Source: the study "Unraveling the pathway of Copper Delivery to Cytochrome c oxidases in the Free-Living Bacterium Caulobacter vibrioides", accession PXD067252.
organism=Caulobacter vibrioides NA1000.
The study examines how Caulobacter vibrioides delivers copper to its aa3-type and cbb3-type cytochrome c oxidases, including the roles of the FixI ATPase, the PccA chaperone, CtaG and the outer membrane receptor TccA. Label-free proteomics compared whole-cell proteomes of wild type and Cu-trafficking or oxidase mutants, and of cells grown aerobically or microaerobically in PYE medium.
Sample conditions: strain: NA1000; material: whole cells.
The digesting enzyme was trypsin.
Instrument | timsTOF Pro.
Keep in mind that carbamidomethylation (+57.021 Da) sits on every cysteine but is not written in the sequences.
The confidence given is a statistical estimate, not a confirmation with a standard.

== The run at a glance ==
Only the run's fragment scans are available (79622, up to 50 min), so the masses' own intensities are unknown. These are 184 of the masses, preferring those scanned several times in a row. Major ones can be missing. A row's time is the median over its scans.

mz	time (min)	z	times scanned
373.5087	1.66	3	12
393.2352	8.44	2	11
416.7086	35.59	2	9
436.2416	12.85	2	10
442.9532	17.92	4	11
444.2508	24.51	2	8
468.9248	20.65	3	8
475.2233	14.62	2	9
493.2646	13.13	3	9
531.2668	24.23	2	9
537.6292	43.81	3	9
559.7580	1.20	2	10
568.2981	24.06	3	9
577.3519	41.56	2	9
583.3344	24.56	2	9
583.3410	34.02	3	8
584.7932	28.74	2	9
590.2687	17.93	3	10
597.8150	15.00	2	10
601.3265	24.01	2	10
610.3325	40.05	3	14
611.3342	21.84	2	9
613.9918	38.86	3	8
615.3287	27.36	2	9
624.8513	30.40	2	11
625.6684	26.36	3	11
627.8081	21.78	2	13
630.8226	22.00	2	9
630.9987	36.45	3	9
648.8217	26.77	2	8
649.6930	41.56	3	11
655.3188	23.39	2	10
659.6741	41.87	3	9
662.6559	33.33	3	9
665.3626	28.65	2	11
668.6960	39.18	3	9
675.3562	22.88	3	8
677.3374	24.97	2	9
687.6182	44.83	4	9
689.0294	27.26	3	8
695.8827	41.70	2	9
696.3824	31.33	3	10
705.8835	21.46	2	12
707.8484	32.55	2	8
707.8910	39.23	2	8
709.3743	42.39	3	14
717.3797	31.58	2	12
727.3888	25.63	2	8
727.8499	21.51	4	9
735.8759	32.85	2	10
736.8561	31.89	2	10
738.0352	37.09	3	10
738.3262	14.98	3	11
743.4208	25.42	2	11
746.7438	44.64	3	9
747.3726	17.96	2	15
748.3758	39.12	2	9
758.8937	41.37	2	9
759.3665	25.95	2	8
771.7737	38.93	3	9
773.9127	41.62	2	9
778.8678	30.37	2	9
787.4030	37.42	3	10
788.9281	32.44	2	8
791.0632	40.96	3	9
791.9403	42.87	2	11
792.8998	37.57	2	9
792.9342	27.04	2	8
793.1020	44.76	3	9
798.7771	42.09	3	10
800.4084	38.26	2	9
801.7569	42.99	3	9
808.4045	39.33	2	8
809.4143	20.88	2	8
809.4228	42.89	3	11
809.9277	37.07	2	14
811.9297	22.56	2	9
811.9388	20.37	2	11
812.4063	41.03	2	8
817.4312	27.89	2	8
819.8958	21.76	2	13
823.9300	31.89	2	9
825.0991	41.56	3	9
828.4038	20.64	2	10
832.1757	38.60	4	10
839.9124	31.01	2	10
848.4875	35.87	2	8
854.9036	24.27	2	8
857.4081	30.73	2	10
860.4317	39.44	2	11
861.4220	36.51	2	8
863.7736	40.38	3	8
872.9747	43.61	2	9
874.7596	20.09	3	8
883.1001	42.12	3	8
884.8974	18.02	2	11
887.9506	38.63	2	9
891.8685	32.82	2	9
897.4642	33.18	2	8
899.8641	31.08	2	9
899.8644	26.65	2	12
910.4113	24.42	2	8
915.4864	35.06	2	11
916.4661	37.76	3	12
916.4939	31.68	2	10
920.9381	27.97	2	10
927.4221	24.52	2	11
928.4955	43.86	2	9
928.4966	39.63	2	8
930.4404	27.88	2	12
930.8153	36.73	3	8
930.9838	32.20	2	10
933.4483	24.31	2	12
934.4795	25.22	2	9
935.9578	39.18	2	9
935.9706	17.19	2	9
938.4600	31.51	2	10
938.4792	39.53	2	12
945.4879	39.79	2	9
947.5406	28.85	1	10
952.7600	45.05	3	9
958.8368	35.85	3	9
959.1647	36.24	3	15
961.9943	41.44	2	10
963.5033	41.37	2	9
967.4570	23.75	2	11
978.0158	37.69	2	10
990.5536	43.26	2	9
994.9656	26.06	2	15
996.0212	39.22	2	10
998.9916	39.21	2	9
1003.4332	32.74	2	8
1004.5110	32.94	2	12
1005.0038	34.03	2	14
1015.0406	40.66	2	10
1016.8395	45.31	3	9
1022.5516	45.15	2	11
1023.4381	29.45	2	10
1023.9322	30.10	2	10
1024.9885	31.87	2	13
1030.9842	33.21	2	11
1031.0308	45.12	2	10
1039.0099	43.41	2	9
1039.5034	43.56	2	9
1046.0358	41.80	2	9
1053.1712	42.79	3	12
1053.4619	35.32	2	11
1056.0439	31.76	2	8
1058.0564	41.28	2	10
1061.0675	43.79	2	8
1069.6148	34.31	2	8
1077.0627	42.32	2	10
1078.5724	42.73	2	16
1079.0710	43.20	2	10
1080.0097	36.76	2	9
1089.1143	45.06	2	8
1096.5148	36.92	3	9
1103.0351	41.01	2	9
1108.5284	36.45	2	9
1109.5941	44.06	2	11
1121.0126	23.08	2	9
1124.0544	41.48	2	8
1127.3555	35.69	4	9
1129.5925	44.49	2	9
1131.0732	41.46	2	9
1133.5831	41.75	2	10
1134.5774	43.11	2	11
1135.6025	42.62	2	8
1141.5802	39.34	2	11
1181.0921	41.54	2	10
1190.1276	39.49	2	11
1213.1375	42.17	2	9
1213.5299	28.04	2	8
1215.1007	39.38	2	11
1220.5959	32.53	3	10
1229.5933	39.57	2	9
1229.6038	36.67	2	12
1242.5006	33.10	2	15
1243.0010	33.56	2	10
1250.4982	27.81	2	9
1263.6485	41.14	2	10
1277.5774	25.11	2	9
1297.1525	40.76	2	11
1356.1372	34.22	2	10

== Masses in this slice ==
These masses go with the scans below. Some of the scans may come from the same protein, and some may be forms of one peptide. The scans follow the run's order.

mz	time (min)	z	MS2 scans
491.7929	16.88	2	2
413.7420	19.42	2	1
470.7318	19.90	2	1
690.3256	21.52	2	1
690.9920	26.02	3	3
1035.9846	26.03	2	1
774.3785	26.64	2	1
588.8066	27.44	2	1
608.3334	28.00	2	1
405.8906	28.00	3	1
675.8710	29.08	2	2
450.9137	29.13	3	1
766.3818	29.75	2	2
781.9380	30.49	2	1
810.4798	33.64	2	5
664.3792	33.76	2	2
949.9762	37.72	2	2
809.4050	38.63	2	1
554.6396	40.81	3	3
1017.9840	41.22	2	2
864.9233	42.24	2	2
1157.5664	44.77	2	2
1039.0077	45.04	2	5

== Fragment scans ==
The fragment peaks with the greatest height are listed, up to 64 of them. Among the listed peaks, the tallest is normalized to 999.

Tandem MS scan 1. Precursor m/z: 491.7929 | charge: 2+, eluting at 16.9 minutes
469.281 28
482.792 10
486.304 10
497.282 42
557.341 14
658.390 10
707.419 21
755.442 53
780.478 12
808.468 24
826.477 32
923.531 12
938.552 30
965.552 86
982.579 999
Best match: RAPTAPLTR
Est. probability: 99%
Fragment annotation:
  486.304 y4
  557.341 y5
  658.390 y6
  755.442 y7
  826.477 y8
  497.282 b5
  707.419 b7
  808.468 b8
  469.281 y4-NH3
  482.792 precursor-H2O(2+)
  982.579 precursor

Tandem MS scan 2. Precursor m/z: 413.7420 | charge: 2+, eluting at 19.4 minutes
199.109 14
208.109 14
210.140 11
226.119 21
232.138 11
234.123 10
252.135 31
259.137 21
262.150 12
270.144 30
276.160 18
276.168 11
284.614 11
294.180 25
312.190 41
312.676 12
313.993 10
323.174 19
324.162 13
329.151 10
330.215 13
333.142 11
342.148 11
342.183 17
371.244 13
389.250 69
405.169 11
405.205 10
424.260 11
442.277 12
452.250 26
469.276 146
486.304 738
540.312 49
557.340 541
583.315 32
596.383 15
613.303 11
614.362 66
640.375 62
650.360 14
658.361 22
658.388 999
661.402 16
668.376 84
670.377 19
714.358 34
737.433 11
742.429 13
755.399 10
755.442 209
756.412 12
Relative to scan 1, the neutral mass is about 156.10 Da lighter. Recurring here: that scan's y4, y5, y6 and y7.
Best match: APTAPLTR
Est. probability: 99%
Fragment annotation:
  276.168 y2
  389.250 y3
  486.304 y4
  557.340 y5
  658.388 y6
  755.442 y7
  270.144 b3
  259.137 y2-NH3
  371.244 y3-H2O
  469.276 y4-NH3
  540.312 y5-NH3
  640.375 y6-H2O
  737.433 y7-H2O
  252.135 b3-H2O
  323.174 b4-H2O
  199.109 internal-PT
  294.180 internal-PLT-H2O
  312.190 internal-PLT

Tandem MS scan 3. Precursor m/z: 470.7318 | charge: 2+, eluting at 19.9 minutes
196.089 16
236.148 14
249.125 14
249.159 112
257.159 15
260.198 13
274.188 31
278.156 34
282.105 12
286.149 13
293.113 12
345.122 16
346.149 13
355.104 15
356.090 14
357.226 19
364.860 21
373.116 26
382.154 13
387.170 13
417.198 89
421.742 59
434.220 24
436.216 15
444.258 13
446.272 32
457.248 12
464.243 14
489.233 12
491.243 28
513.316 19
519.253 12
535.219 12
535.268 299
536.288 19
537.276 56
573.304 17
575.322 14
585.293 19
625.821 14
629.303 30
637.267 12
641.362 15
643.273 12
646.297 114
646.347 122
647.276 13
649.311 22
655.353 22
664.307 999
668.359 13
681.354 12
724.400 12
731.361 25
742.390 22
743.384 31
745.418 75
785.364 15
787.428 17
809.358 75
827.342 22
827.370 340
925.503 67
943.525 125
Best match: LYETCVR
Est. probability: 99%
Fragment annotation:
  274.188 y2
  434.220 y3
  535.268 y4
  664.307 y5
  827.370 y6
  257.159 y2-NH3
  417.198 y3-NH3
  646.297 y5-H2O
  647.276 y5-NH3
  809.358 y6-H2O
  489.233 b4-H2O
  249.159 a2
  293.113 internal-YE

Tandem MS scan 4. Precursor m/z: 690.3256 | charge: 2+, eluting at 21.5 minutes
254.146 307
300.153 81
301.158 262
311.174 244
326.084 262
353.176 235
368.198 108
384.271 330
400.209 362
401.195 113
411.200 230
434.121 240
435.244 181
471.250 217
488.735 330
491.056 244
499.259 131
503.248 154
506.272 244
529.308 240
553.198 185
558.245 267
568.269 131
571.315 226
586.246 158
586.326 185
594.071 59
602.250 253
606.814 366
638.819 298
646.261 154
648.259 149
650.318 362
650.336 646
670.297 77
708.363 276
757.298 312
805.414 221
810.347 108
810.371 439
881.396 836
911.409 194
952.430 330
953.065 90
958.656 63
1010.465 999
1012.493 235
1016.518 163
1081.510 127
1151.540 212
Best match: EVAAGAACGSALM[Oxidation]R
Est. probability: 99%
Fragment annotation:
  435.244 y3
  506.272 y4
  650.336 y6
  810.371 y7
  881.396 y8
  952.430 y9
  1151.540 y12
  300.153 b3
  499.259 b6
  353.176 b4-H2O

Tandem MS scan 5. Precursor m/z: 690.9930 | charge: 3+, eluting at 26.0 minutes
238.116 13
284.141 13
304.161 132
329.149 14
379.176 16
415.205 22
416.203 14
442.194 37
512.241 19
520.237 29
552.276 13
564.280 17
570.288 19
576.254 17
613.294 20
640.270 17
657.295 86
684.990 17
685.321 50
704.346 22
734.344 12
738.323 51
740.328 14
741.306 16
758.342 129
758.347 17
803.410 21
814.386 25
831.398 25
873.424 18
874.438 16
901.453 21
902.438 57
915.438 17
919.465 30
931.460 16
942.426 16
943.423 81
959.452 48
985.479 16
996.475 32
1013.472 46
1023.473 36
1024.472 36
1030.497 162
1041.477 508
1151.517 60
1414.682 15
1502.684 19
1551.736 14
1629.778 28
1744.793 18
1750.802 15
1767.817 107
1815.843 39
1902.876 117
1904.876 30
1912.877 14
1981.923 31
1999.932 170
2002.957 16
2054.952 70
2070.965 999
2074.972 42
Best match: APSADKNFAQPWTHTDER
Est. probability: 99%
Fragment annotation:
  304.161 y2
  520.237 y4
  657.295 y5
  329.149 y5(2+)
  758.342 y6
  1041.477 y8
  1629.778 y13
  1744.793 y14
  1815.843 y15
  1902.876 y16
  1999.932 y17
  442.194 b5
  570.288 b6
  831.398 b8
  416.203 b8(2+)
  902.438 b9
  1030.497 b10
  564.280 b11(2+)
  1414.682 b13
  1551.736 b14
  1767.817 b16
  640.270 y5-NH3
  740.328 y6-H2O
  1023.473 y8-H2O
  512.241 y8-H2O(2+)
  1151.517 y9-H2O
  943.423 y16-NH3(2+)
  1981.923 y17-H2O
  238.116 b3-H2O
  552.276 b6-H2O
  1013.472 b10-NH3
  1750.802 b16-NH3
  803.410 a8
  874.438 a9
  684.990 precursor-H2O(3+)
  685.321 precursor-NH3(3+)
  2070.965 precursor
  284.141 internal-PW
  613.294 internal-PSADKN
  738.323 internal-PWTHTD
  1024.472 y8-H2O M+1

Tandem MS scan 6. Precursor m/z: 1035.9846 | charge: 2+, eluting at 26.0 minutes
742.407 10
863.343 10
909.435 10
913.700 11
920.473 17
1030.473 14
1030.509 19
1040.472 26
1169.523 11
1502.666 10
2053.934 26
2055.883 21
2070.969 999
Best match: APSADKNFAQPWTHTDER
Est. probability: 60%
Alternatives: anything else, 40%
Fragment annotation:
  1169.523 y9
  1030.509 b10
  2070.969 precursor

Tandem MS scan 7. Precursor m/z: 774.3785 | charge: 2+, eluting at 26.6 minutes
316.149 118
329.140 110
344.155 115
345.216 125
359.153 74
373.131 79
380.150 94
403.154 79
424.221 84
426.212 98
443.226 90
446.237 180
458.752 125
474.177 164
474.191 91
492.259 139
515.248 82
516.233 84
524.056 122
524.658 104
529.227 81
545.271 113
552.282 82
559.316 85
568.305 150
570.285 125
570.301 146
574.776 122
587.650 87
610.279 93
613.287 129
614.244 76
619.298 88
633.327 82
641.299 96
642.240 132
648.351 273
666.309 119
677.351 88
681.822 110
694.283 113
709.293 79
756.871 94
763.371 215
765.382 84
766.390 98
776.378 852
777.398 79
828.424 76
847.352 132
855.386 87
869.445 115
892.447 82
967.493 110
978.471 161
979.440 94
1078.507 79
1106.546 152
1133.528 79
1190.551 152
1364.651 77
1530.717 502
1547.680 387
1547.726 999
Best match: QALEQSGADGVM[Oxidation]IGR
Est. probability: 90%
Fragment annotation:
  492.259 y4
  648.351 y6
  763.371 y7
  978.471 y10
  1106.546 y11
  570.285 b5
  666.309 y13-NH3(2+)
  424.221 b4-H2O
  552.282 b5-H2O
  765.382 precursor-H2O(2+)
Probable second peptide in the scan: GEATGDEIGCISPSR (2+, m/z 774.86): b4 359.153, y4 446.237, y5 559.316, y10 1133.528, y11 1190.551

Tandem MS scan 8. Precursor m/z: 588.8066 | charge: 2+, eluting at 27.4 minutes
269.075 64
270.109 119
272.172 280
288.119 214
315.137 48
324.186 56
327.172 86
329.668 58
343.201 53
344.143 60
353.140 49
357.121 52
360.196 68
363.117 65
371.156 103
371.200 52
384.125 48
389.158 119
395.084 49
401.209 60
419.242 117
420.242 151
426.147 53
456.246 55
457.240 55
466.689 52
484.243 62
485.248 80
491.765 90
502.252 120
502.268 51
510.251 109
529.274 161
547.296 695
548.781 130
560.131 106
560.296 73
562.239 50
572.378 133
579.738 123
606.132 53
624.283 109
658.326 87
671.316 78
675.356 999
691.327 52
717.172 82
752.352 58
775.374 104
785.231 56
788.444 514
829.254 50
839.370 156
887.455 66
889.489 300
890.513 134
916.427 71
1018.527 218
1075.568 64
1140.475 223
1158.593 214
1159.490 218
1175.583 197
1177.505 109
Best match: TGETLQQFPR
Est. probability: 99%
Fragment annotation:
  272.172 y2
  419.242 y3
  547.296 y4
  675.356 y5
  788.444 y6
  889.489 y7
  1018.527 y8
  1075.568 y9
  288.119 b3
  502.252 b5
  658.326 y5-NH3
  329.668 y5-NH3(2+)
  529.274 y9-H2O(2+)
  270.109 b3-H2O
  371.156 b4-H2O
  484.243 b5-H2O
  343.201 internal-TLQ

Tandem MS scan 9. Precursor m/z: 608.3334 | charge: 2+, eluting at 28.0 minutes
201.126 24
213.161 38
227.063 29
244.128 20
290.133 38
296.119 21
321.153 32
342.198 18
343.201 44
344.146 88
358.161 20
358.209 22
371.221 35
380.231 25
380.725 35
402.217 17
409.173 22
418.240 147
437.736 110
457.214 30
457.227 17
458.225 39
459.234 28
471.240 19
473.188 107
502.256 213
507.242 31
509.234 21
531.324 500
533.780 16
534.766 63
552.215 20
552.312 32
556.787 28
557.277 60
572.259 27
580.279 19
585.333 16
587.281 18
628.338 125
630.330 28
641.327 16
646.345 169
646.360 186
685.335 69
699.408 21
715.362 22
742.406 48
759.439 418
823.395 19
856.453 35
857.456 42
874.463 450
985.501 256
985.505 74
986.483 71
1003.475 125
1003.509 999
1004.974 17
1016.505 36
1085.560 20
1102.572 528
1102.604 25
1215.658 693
Best match: LVEDLDLKDR
Est. probability: 99%
Fragment annotation:
  418.240 y3
  531.324 y4
  646.345 y5
  759.439 y6
  874.463 y7
  437.736 y7(2+)
  1003.509 y8
  502.256 y8(2+)
  1102.572 y9
  213.161 b2
  342.198 b3
  457.227 b4
  685.335 b6
  628.338 y5-H2O
  742.406 y6-NH3
  371.221 y6-H2O(2+)
  856.453 y7-H2O
  985.501 y8-H2O
  986.483 y8-NH3
  1085.560 y9-NH3
  552.312 b5-H2O
  1215.658 precursor
  244.128 internal-KD
  344.146 internal-VED
  358.161 internal-EDL
  473.188 internal-EDLD

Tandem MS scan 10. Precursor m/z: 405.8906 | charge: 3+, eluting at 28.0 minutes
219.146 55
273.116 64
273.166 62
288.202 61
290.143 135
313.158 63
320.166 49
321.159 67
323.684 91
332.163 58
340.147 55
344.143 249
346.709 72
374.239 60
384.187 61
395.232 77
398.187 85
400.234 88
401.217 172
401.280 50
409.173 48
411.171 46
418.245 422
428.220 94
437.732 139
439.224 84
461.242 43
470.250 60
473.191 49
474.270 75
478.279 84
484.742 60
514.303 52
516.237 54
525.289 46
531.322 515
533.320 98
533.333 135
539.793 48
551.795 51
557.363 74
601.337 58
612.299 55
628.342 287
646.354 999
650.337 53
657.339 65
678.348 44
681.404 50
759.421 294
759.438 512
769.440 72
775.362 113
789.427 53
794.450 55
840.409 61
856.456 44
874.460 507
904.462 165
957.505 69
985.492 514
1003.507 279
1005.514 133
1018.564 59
Same neutral mass as scan 9, in a different charge state and at about the same time. Shared peaks include that scan's y3, y4, y5, y6, y7, y7(2+) and y8.
Best match: LVEDLDLKDR
Est. probability: 99%
Fragment annotation:
  290.143 y2
  418.245 y3
  531.322 y4
  646.354 y5
  323.684 y5(2+)
  759.438 y6
  874.460 y7
  437.732 y7(2+)
  1003.507 y8
  551.795 y9(2+)
  273.116 y2-NH3
  400.234 y3-H2O
  401.217 y3-NH3
  514.303 y4-NH3
  628.342 y5-H2O
  856.456 y7-H2O
  985.492 y8-H2O
  439.224 b4-H2O
  473.191 internal-EDLD

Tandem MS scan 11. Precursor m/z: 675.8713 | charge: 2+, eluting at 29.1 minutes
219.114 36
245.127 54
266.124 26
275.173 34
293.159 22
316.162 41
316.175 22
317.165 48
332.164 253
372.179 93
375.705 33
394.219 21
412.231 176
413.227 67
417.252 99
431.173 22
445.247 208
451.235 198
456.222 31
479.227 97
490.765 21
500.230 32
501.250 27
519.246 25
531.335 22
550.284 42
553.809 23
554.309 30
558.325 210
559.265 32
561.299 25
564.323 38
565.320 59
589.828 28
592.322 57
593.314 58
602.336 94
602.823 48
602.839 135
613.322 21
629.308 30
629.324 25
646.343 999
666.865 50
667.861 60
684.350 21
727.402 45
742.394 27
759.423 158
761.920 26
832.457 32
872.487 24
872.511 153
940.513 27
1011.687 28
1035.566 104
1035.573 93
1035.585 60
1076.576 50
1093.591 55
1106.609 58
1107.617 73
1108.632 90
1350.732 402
Best match: FPAYLIPHHQK
Est. probability: 99%
Fragment annotation:
  275.173 y2
  412.231 y3
  646.343 y5
  759.423 y6
  872.511 y7
  1035.573 y8
  1106.609 y9
  553.809 y9(2+)
  602.336 y10(2+)
  245.127 b2
  316.162 b3
  479.227 b4
  592.322 b5
  1076.576 b9
  602.823 b10(2+)
  394.219 y3-H2O
  629.308 y5-NH3
  742.394 y6-NH3
  451.235 a4
  564.323 a5
  666.865 precursor-H2O(2+)
  1350.732 precursor
  266.124 internal-HQ
  332.164 internal-PAY
  372.179 internal-PHH
  445.247 internal-PAYL
  558.325 internal-PAYLI
  554.309 y9(2+) M+1
  602.839 y10(2+) M+1
  1107.617 y9 M+1

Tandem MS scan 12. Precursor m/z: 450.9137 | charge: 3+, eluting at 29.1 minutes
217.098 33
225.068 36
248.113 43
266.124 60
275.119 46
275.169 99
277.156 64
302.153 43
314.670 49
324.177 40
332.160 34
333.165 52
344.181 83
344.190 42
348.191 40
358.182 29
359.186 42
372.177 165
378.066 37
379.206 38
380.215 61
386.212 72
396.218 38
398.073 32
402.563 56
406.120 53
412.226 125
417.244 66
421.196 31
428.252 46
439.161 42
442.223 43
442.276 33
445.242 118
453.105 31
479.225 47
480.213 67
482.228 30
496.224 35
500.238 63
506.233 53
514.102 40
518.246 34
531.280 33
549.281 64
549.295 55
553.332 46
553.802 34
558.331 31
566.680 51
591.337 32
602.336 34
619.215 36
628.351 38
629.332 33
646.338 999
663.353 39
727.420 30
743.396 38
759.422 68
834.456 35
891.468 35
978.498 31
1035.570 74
Same neutral mass as scan 11, at another charge and at about the same time. Shared peaks include that scan's b4, y2, y3, y5, y6, y8, y9(2+) and y10(2+).
Best match: FPAYLIPHHQK
Est. probability: 99%
Fragment annotation:
  275.169 y2
  412.226 y3
  549.295 y4
  646.338 y5
  759.422 y6
  380.215 y6(2+)
  1035.570 y8
  553.802 y9(2+)
  602.336 y10(2+)
  479.225 b4
  428.252 y7-NH3(2+)
  445.242 precursor-NH3(3+)
  266.124 internal-HQ
  332.160 internal-PAY
  348.191 internal-AYL
  372.177 internal-PHH

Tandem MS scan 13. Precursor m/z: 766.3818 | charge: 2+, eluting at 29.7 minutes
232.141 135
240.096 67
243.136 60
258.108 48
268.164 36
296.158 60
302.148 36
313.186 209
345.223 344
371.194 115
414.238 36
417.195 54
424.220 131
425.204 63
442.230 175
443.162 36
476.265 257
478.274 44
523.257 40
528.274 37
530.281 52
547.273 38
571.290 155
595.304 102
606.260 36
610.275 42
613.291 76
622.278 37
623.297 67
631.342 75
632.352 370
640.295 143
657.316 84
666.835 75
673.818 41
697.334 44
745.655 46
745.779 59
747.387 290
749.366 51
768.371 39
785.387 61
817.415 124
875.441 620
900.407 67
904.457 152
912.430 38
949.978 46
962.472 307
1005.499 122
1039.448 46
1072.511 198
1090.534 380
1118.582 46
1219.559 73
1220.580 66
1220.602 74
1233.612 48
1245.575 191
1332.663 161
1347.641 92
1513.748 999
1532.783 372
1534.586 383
Against scan 7, this peptide measures about 15.99 Da lighter. Moved by the same mass: that scan's y4 to 476.265, y6 to 632.352, y7 to 747.387, y10 to 962.472, y11 to 1090.534.
Best match: QALEQSGADGVMIGR
Est. probability: 99%
Fragment annotation:
  232.141 y2
  345.223 y3
  476.265 y4
  632.352 y6
  747.387 y7
  875.441 y9
  962.472 y10
  1090.534 y11
  1219.559 y12
  1332.663 y13
  666.835 y13(2+)
  313.186 b3
  442.230 b4
  657.316 b6
  785.387 b8
  900.407 b9
  1072.511 y11-H2O
  296.158 b3-NH3
  424.220 b4-H2O
  425.204 b4-NH3
  640.295 b6-NH3
  414.238 a4
  240.096 internal-EQ-H2O
  243.136 internal-LE
  258.108 internal-EQ
  371.194 internal-LEQ

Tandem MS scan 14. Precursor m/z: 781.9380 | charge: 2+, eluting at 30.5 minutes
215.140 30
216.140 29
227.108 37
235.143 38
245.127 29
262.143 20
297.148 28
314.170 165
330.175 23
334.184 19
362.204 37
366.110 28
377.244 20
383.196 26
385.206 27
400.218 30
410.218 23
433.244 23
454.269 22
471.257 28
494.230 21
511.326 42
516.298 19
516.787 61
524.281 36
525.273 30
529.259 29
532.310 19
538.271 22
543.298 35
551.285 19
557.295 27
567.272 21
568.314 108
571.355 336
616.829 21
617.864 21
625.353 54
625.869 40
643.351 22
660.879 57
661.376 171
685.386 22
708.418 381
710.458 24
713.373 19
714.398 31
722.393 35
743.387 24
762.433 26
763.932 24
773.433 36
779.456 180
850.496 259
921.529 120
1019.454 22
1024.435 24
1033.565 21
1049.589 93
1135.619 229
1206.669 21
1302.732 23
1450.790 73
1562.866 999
Best match: LEALSQAAAHPVLSR
Est. probability: 99%
Fragment annotation:
  571.355 y5
  708.418 y6
  779.456 y7
  850.496 y8
  921.529 y9
  1049.589 y10
  625.353 y12(2+)
  660.879 y13(2+)
  314.170 b3
  713.373 b7
  245.127 y2-NH3
  762.433 y7-NH3
  516.298 y10-H2O(2+)
  516.787 y10-NH3(2+)
  616.829 y12-NH3(2+)
  1302.732 y13-H2O
  215.140 a2
  685.386 a7
  773.433 precursor-NH3(2+)
  1562.866 precursor
  400.218 internal-ALSQ

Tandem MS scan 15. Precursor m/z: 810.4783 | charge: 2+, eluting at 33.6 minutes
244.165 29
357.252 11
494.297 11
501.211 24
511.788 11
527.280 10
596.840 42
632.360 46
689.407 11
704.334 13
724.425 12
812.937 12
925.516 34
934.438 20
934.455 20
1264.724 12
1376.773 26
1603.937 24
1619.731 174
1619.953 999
Best match: IEGARPTVTPLGAIPK
Est. probability: 90%
Fragment annotation:
  244.165 y2
  357.252 y3
  925.516 b9
  511.788 b10(2+)
  596.840 b12(2+)
  632.360 b13(2+)
  1619.953 precursor

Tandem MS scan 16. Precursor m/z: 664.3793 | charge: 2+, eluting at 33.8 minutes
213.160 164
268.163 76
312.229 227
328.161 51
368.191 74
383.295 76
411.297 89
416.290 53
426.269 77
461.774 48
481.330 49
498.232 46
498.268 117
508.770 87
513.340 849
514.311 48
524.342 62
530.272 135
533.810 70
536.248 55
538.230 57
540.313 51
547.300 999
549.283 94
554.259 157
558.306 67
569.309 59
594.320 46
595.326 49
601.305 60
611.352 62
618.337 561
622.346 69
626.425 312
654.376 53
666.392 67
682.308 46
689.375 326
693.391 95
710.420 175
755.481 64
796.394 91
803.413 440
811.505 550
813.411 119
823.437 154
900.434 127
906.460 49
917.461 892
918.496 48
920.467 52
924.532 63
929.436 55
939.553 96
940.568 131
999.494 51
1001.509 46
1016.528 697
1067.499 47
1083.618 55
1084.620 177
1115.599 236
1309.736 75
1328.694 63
Best match: VLVVNNAAPFQR
Est. probability: 99%
Fragment annotation:
  547.300 y4
  618.337 y5
  689.375 y6
  803.413 y7
  917.461 y8
  1016.528 y9
  508.770 y9(2+)
  1115.599 y10
  558.306 y10(2+)
  213.160 b2
  312.229 b3
  411.297 b4
  710.420 b7
  530.272 y4-NH3
  601.305 y5-NH3
  900.434 y8-NH3
  999.494 y9-NH3
  693.391 b7-NH3
  328.161 internal-VNN
Probable second peptide in the scan: ELGSQGQIPGLVK (2+, m/z 663.37): y4 416.290, y5 513.340, y6 626.425, y8 811.505, b8 813.411, y11 1083.618

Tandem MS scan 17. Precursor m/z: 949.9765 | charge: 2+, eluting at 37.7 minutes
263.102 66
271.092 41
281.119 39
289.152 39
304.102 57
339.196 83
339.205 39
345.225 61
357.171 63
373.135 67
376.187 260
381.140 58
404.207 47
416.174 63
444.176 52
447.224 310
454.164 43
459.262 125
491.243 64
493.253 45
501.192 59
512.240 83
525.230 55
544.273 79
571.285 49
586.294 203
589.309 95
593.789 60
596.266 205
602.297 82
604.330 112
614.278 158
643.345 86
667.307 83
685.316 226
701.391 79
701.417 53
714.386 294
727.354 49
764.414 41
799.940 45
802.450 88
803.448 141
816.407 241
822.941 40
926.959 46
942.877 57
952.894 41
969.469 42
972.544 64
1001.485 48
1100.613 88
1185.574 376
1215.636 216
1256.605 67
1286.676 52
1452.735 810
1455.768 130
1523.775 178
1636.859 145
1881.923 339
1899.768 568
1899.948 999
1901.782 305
Best match: DFIAPVAPSNAPDLSEGAK
Est. probability: 98%
Fragment annotation:
  404.207 y4
  491.243 y5
  604.330 y6
  816.407 y8
  1001.485 y10
  1185.574 y12
  1256.605 y13
  1452.735 y15
  1523.775 y16
  1636.859 y17
  263.102 b2
  376.187 b3
  447.224 b4
  544.273 b5
  643.345 b6
  714.386 b7
  339.205 internal-APVA
Probable second peptide in the scan: GEDAAGLADQGLTLENVAR (2+, m/z 950.48): y3 345.225, b4 373.135, b6 501.192, b7 614.278, b8 685.316, y6 701.391, y9 972.544, y11 1215.636, y12 1286.676

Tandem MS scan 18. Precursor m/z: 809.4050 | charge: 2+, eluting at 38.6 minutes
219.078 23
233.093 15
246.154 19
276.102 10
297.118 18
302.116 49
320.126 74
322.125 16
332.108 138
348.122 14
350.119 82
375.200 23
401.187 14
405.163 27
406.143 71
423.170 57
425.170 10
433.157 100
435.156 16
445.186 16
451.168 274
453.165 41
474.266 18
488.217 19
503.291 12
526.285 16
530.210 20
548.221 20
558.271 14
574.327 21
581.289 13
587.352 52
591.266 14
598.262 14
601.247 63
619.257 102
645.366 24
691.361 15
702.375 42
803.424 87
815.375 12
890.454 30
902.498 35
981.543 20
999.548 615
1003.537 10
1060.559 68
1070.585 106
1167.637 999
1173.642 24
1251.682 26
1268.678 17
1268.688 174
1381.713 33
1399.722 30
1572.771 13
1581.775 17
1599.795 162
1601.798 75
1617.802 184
Best match: QGQMLGLNMAAGSLAR
Est. probability: 90%
Fragment annotation:
  246.154 y2
  503.291 y5
  574.327 y6
  645.366 y7
  890.454 y9
  1003.537 y10
  1060.559 y11
  1173.642 y12
  445.186 b4
  558.271 b5
  297.118 b3-NH3
  598.262 b6-NH3

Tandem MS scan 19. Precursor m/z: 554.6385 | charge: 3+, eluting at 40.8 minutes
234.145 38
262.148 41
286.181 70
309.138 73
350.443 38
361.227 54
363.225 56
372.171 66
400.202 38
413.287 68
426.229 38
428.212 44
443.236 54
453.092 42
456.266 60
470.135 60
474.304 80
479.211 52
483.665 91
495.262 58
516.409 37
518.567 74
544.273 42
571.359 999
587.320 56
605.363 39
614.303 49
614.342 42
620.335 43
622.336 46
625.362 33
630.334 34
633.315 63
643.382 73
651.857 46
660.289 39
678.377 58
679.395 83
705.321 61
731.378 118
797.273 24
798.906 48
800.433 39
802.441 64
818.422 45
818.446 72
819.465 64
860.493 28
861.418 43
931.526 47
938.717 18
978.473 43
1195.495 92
Best match: GKAEALTFLCPLVSR
Est. probability: 90%
Fragment annotation:
  262.148 y2
  474.304 y4
  571.359 y5
  286.181 y5(2+)
  731.378 y6
  818.446 b8
  931.526 b9
  630.334 y11-NH3(2+)
  800.433 b8-H2O

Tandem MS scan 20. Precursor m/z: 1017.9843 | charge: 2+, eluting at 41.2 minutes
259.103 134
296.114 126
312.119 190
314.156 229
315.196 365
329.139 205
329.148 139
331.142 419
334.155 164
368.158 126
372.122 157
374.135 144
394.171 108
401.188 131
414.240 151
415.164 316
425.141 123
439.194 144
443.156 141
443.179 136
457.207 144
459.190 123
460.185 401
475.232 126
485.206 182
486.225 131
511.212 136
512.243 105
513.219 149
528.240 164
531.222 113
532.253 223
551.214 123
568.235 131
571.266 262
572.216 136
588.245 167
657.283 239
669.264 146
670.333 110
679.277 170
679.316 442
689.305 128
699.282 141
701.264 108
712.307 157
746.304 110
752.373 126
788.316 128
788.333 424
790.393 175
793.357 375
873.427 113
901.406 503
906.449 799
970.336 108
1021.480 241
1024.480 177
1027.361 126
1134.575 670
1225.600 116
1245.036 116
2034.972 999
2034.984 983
Best match: MAQEAGAEIIDLNFGCPAK
Est. probability: 99%
Fragment annotation:
  475.232 y4
  532.253 y5
  679.316 y6
  793.357 y7
  906.449 y8
  1021.480 y9
  1134.575 y10
  331.142 b3
  460.185 b4
  531.222 b5
  588.245 b6
  788.333 b8
  901.406 b9
  443.156 b4-NH3
  513.219 b5-H2O

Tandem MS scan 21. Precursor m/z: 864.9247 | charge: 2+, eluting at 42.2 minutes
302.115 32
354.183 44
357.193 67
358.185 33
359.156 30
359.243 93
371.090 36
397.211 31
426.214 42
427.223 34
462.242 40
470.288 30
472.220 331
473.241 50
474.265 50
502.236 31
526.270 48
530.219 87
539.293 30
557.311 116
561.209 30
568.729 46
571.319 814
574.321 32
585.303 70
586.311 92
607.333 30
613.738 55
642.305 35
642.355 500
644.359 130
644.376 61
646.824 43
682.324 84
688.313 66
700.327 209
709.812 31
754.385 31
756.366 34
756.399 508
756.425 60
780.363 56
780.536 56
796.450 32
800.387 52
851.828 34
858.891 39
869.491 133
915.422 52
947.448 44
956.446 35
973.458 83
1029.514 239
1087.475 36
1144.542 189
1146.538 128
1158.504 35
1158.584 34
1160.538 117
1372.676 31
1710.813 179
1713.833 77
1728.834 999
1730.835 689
Best match: LGWDIDCLNAPDIAR
Est. probability: 99%
Fragment annotation:
  359.243 y3
  474.265 y4
  571.319 y5
  642.355 y6
  756.399 y7
  869.491 y8
  1029.514 y9
  1144.542 y10
  1372.676 y12
  357.193 b3
  472.220 b4
  585.303 b5
  700.327 b6
  973.458 b8
  1087.475 b9
  1158.504 b10
  682.324 b6-H2O
  557.311 a5
  1728.834 precursor
  302.115 internal-WD
  397.211 internal-APDI
  502.236 internal-IDCL

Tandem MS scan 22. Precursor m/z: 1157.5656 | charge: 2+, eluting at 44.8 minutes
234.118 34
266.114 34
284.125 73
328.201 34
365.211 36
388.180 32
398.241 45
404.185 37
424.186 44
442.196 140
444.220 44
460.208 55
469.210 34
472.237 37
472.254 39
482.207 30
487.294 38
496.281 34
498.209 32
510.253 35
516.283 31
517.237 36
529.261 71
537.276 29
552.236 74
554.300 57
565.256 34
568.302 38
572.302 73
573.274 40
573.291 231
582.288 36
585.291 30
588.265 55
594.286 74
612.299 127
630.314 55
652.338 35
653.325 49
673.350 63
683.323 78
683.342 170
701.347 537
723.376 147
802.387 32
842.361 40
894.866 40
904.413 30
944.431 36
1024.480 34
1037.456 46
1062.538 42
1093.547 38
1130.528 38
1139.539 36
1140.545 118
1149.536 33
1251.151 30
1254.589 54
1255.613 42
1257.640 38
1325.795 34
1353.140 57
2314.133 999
Best match: ETASALGAPYVATEMVASAEFAK
Est. probability: 90%
Fragment annotation:
  652.338 y6
  723.376 y7
  1254.589 y12
  460.208 b5
  573.291 b6
  630.314 b7
  701.347 b8
  284.125 b3-H2O
  442.196 b5-H2O
  612.299 b7-H2O
  683.342 b8-H2O
  2314.133 precursor

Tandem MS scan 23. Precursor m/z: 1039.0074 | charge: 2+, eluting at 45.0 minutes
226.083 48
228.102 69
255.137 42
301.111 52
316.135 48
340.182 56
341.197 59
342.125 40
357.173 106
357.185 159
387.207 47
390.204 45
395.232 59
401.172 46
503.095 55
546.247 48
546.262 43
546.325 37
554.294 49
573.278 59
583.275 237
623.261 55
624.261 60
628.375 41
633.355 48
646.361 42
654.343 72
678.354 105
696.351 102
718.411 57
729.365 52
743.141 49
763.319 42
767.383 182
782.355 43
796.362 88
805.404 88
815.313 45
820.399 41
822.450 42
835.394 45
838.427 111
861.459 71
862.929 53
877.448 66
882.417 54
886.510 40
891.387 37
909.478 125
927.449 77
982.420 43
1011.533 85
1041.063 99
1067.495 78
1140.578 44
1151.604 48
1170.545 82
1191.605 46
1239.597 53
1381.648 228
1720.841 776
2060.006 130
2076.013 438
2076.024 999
Best match: DAGLPEIAAATFDACALQSR
Est. probability: 90%
Fragment annotation:
  390.204 y3
  805.404 y7
  1067.495 y9
  1239.597 y11
  1381.648 y13
  1720.841 y16
  357.173 b4
  583.275 b6
  696.351 b7
  767.383 b8
  838.427 b9
  909.478 b10
  226.083 b3-H2O
  678.354 b7-H2O

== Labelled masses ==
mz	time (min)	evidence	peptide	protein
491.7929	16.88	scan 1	RAPTAPLTR	TonB-dependent receptor (A0A0H3CAJ6)
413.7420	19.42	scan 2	APTAPLTR	TonB-dependent receptor (A0A0H3CAJ6)
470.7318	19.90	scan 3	LYETCVR	rsmI
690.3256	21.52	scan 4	EVAAGAACGSALM[Oxidation]R	tRNA-dihydrouridine synthase (A0A0H3CAD3)
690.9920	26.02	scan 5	APSADKNFAQPWTHTDER	TonB-dependent receptor (A0A0H3CAJ6)
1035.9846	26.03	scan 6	APSADKNFAQPWTHTDER (uncertain)	TonB-dependent receptor (A0A0H3CAJ6), if the peptide is right
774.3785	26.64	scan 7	QALEQSGADGVM[Oxidation]IGR	tRNA-dihydrouridine synthase (A0A0H3CAD3)
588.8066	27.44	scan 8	TGETLQQFPR	FlaG superfamily protein (A0A0H3C860)
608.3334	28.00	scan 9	LVEDLDLKDR	Glycosyltransferase (A0A0H3C6E6)
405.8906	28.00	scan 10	LVEDLDLKDR	Glycosyltransferase (A0A0H3C6E6)
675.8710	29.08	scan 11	FPAYLIPHHQK	Glycosyltransferase (A0A0H3C6E6)
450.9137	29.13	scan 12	FPAYLIPHHQK	Glycosyltransferase (A0A0H3C6E6)
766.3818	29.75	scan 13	QALEQSGADGVMIGR	tRNA-dihydrouridine synthase (A0A0H3CAD3)
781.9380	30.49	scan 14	LEALSQAAAHPVLSR	Tetracycline resistance protein (A0A0H3C5J3)
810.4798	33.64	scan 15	IEGARPTVTPLGAIPK	TonB-dependent receptor (A0A0H3CAJ6)
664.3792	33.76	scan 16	VLVVNNAAPFQR	Glycosyltransferase (A0A0H3C6E6)
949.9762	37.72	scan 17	DFIAPVAPSNAPDLSEGAK	FlaG superfamily protein (A0A0H3C860)
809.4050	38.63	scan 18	QGQMLGLNMAAGSLAR	Tetracycline resistance protein (A0A0H3C5J3)
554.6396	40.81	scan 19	GKAEALTFLCPLVSR	Diacylglycerol kinase related protein (A0A0H3CCS9)
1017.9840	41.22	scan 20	MAQEAGAEIIDLNFGCPAK	tRNA-dihydrouridine synthase (A0A0H3CAD3)
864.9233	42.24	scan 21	LGWDIDCLNAPDIAR	tRNA-dihydrouridine synthase (A0A0H3CAD3)
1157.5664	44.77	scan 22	ETASALGAPYVATEMVASAEFAK	tRNA-dihydrouridine synthase (A0A0H3CAD3)
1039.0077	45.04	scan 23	DAGLPEIAAATFDACALQSR	glpK

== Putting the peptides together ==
- Scans 1, 2, 5 and 15: 4 peptides of TonB-dependent receptor (CCNA_03023, A0A0H3CAJ6). These scans cover residues 177-185 and 261-294 of its 721 residues. Scan 6 may belong here too.
- Scans 4, 7, 13, 20, 21 and 22: 5 peptides of tRNA-dihydrouridine synthase (CCNA_01813, A0A0H3CAD3). These scans cover residues 31-53, 89-121, 147-161 and 216-230 of its 335 residues.
- Scans 8 and 17: 2 peptides of FlaG superfamily protein (CCNA_01529, A0A0H3C860). These scans cover residues 12-30 and 91-100 of its 122 residues.
- Scans 9, 10, 11, 12 and 16: 3 peptides of Glycosyltransferase (CCNA_01066, A0A0H3C6E6). These scans cover residues 3-14, 74-84 and 220-229 of its 345 residues.
- Scans 14 and 18: 2 peptides of Tetracycline resistance protein (CCNA_01099, A0A0H3C5J3). These scans cover residues 203-217 and 337-352 of its 396 residues.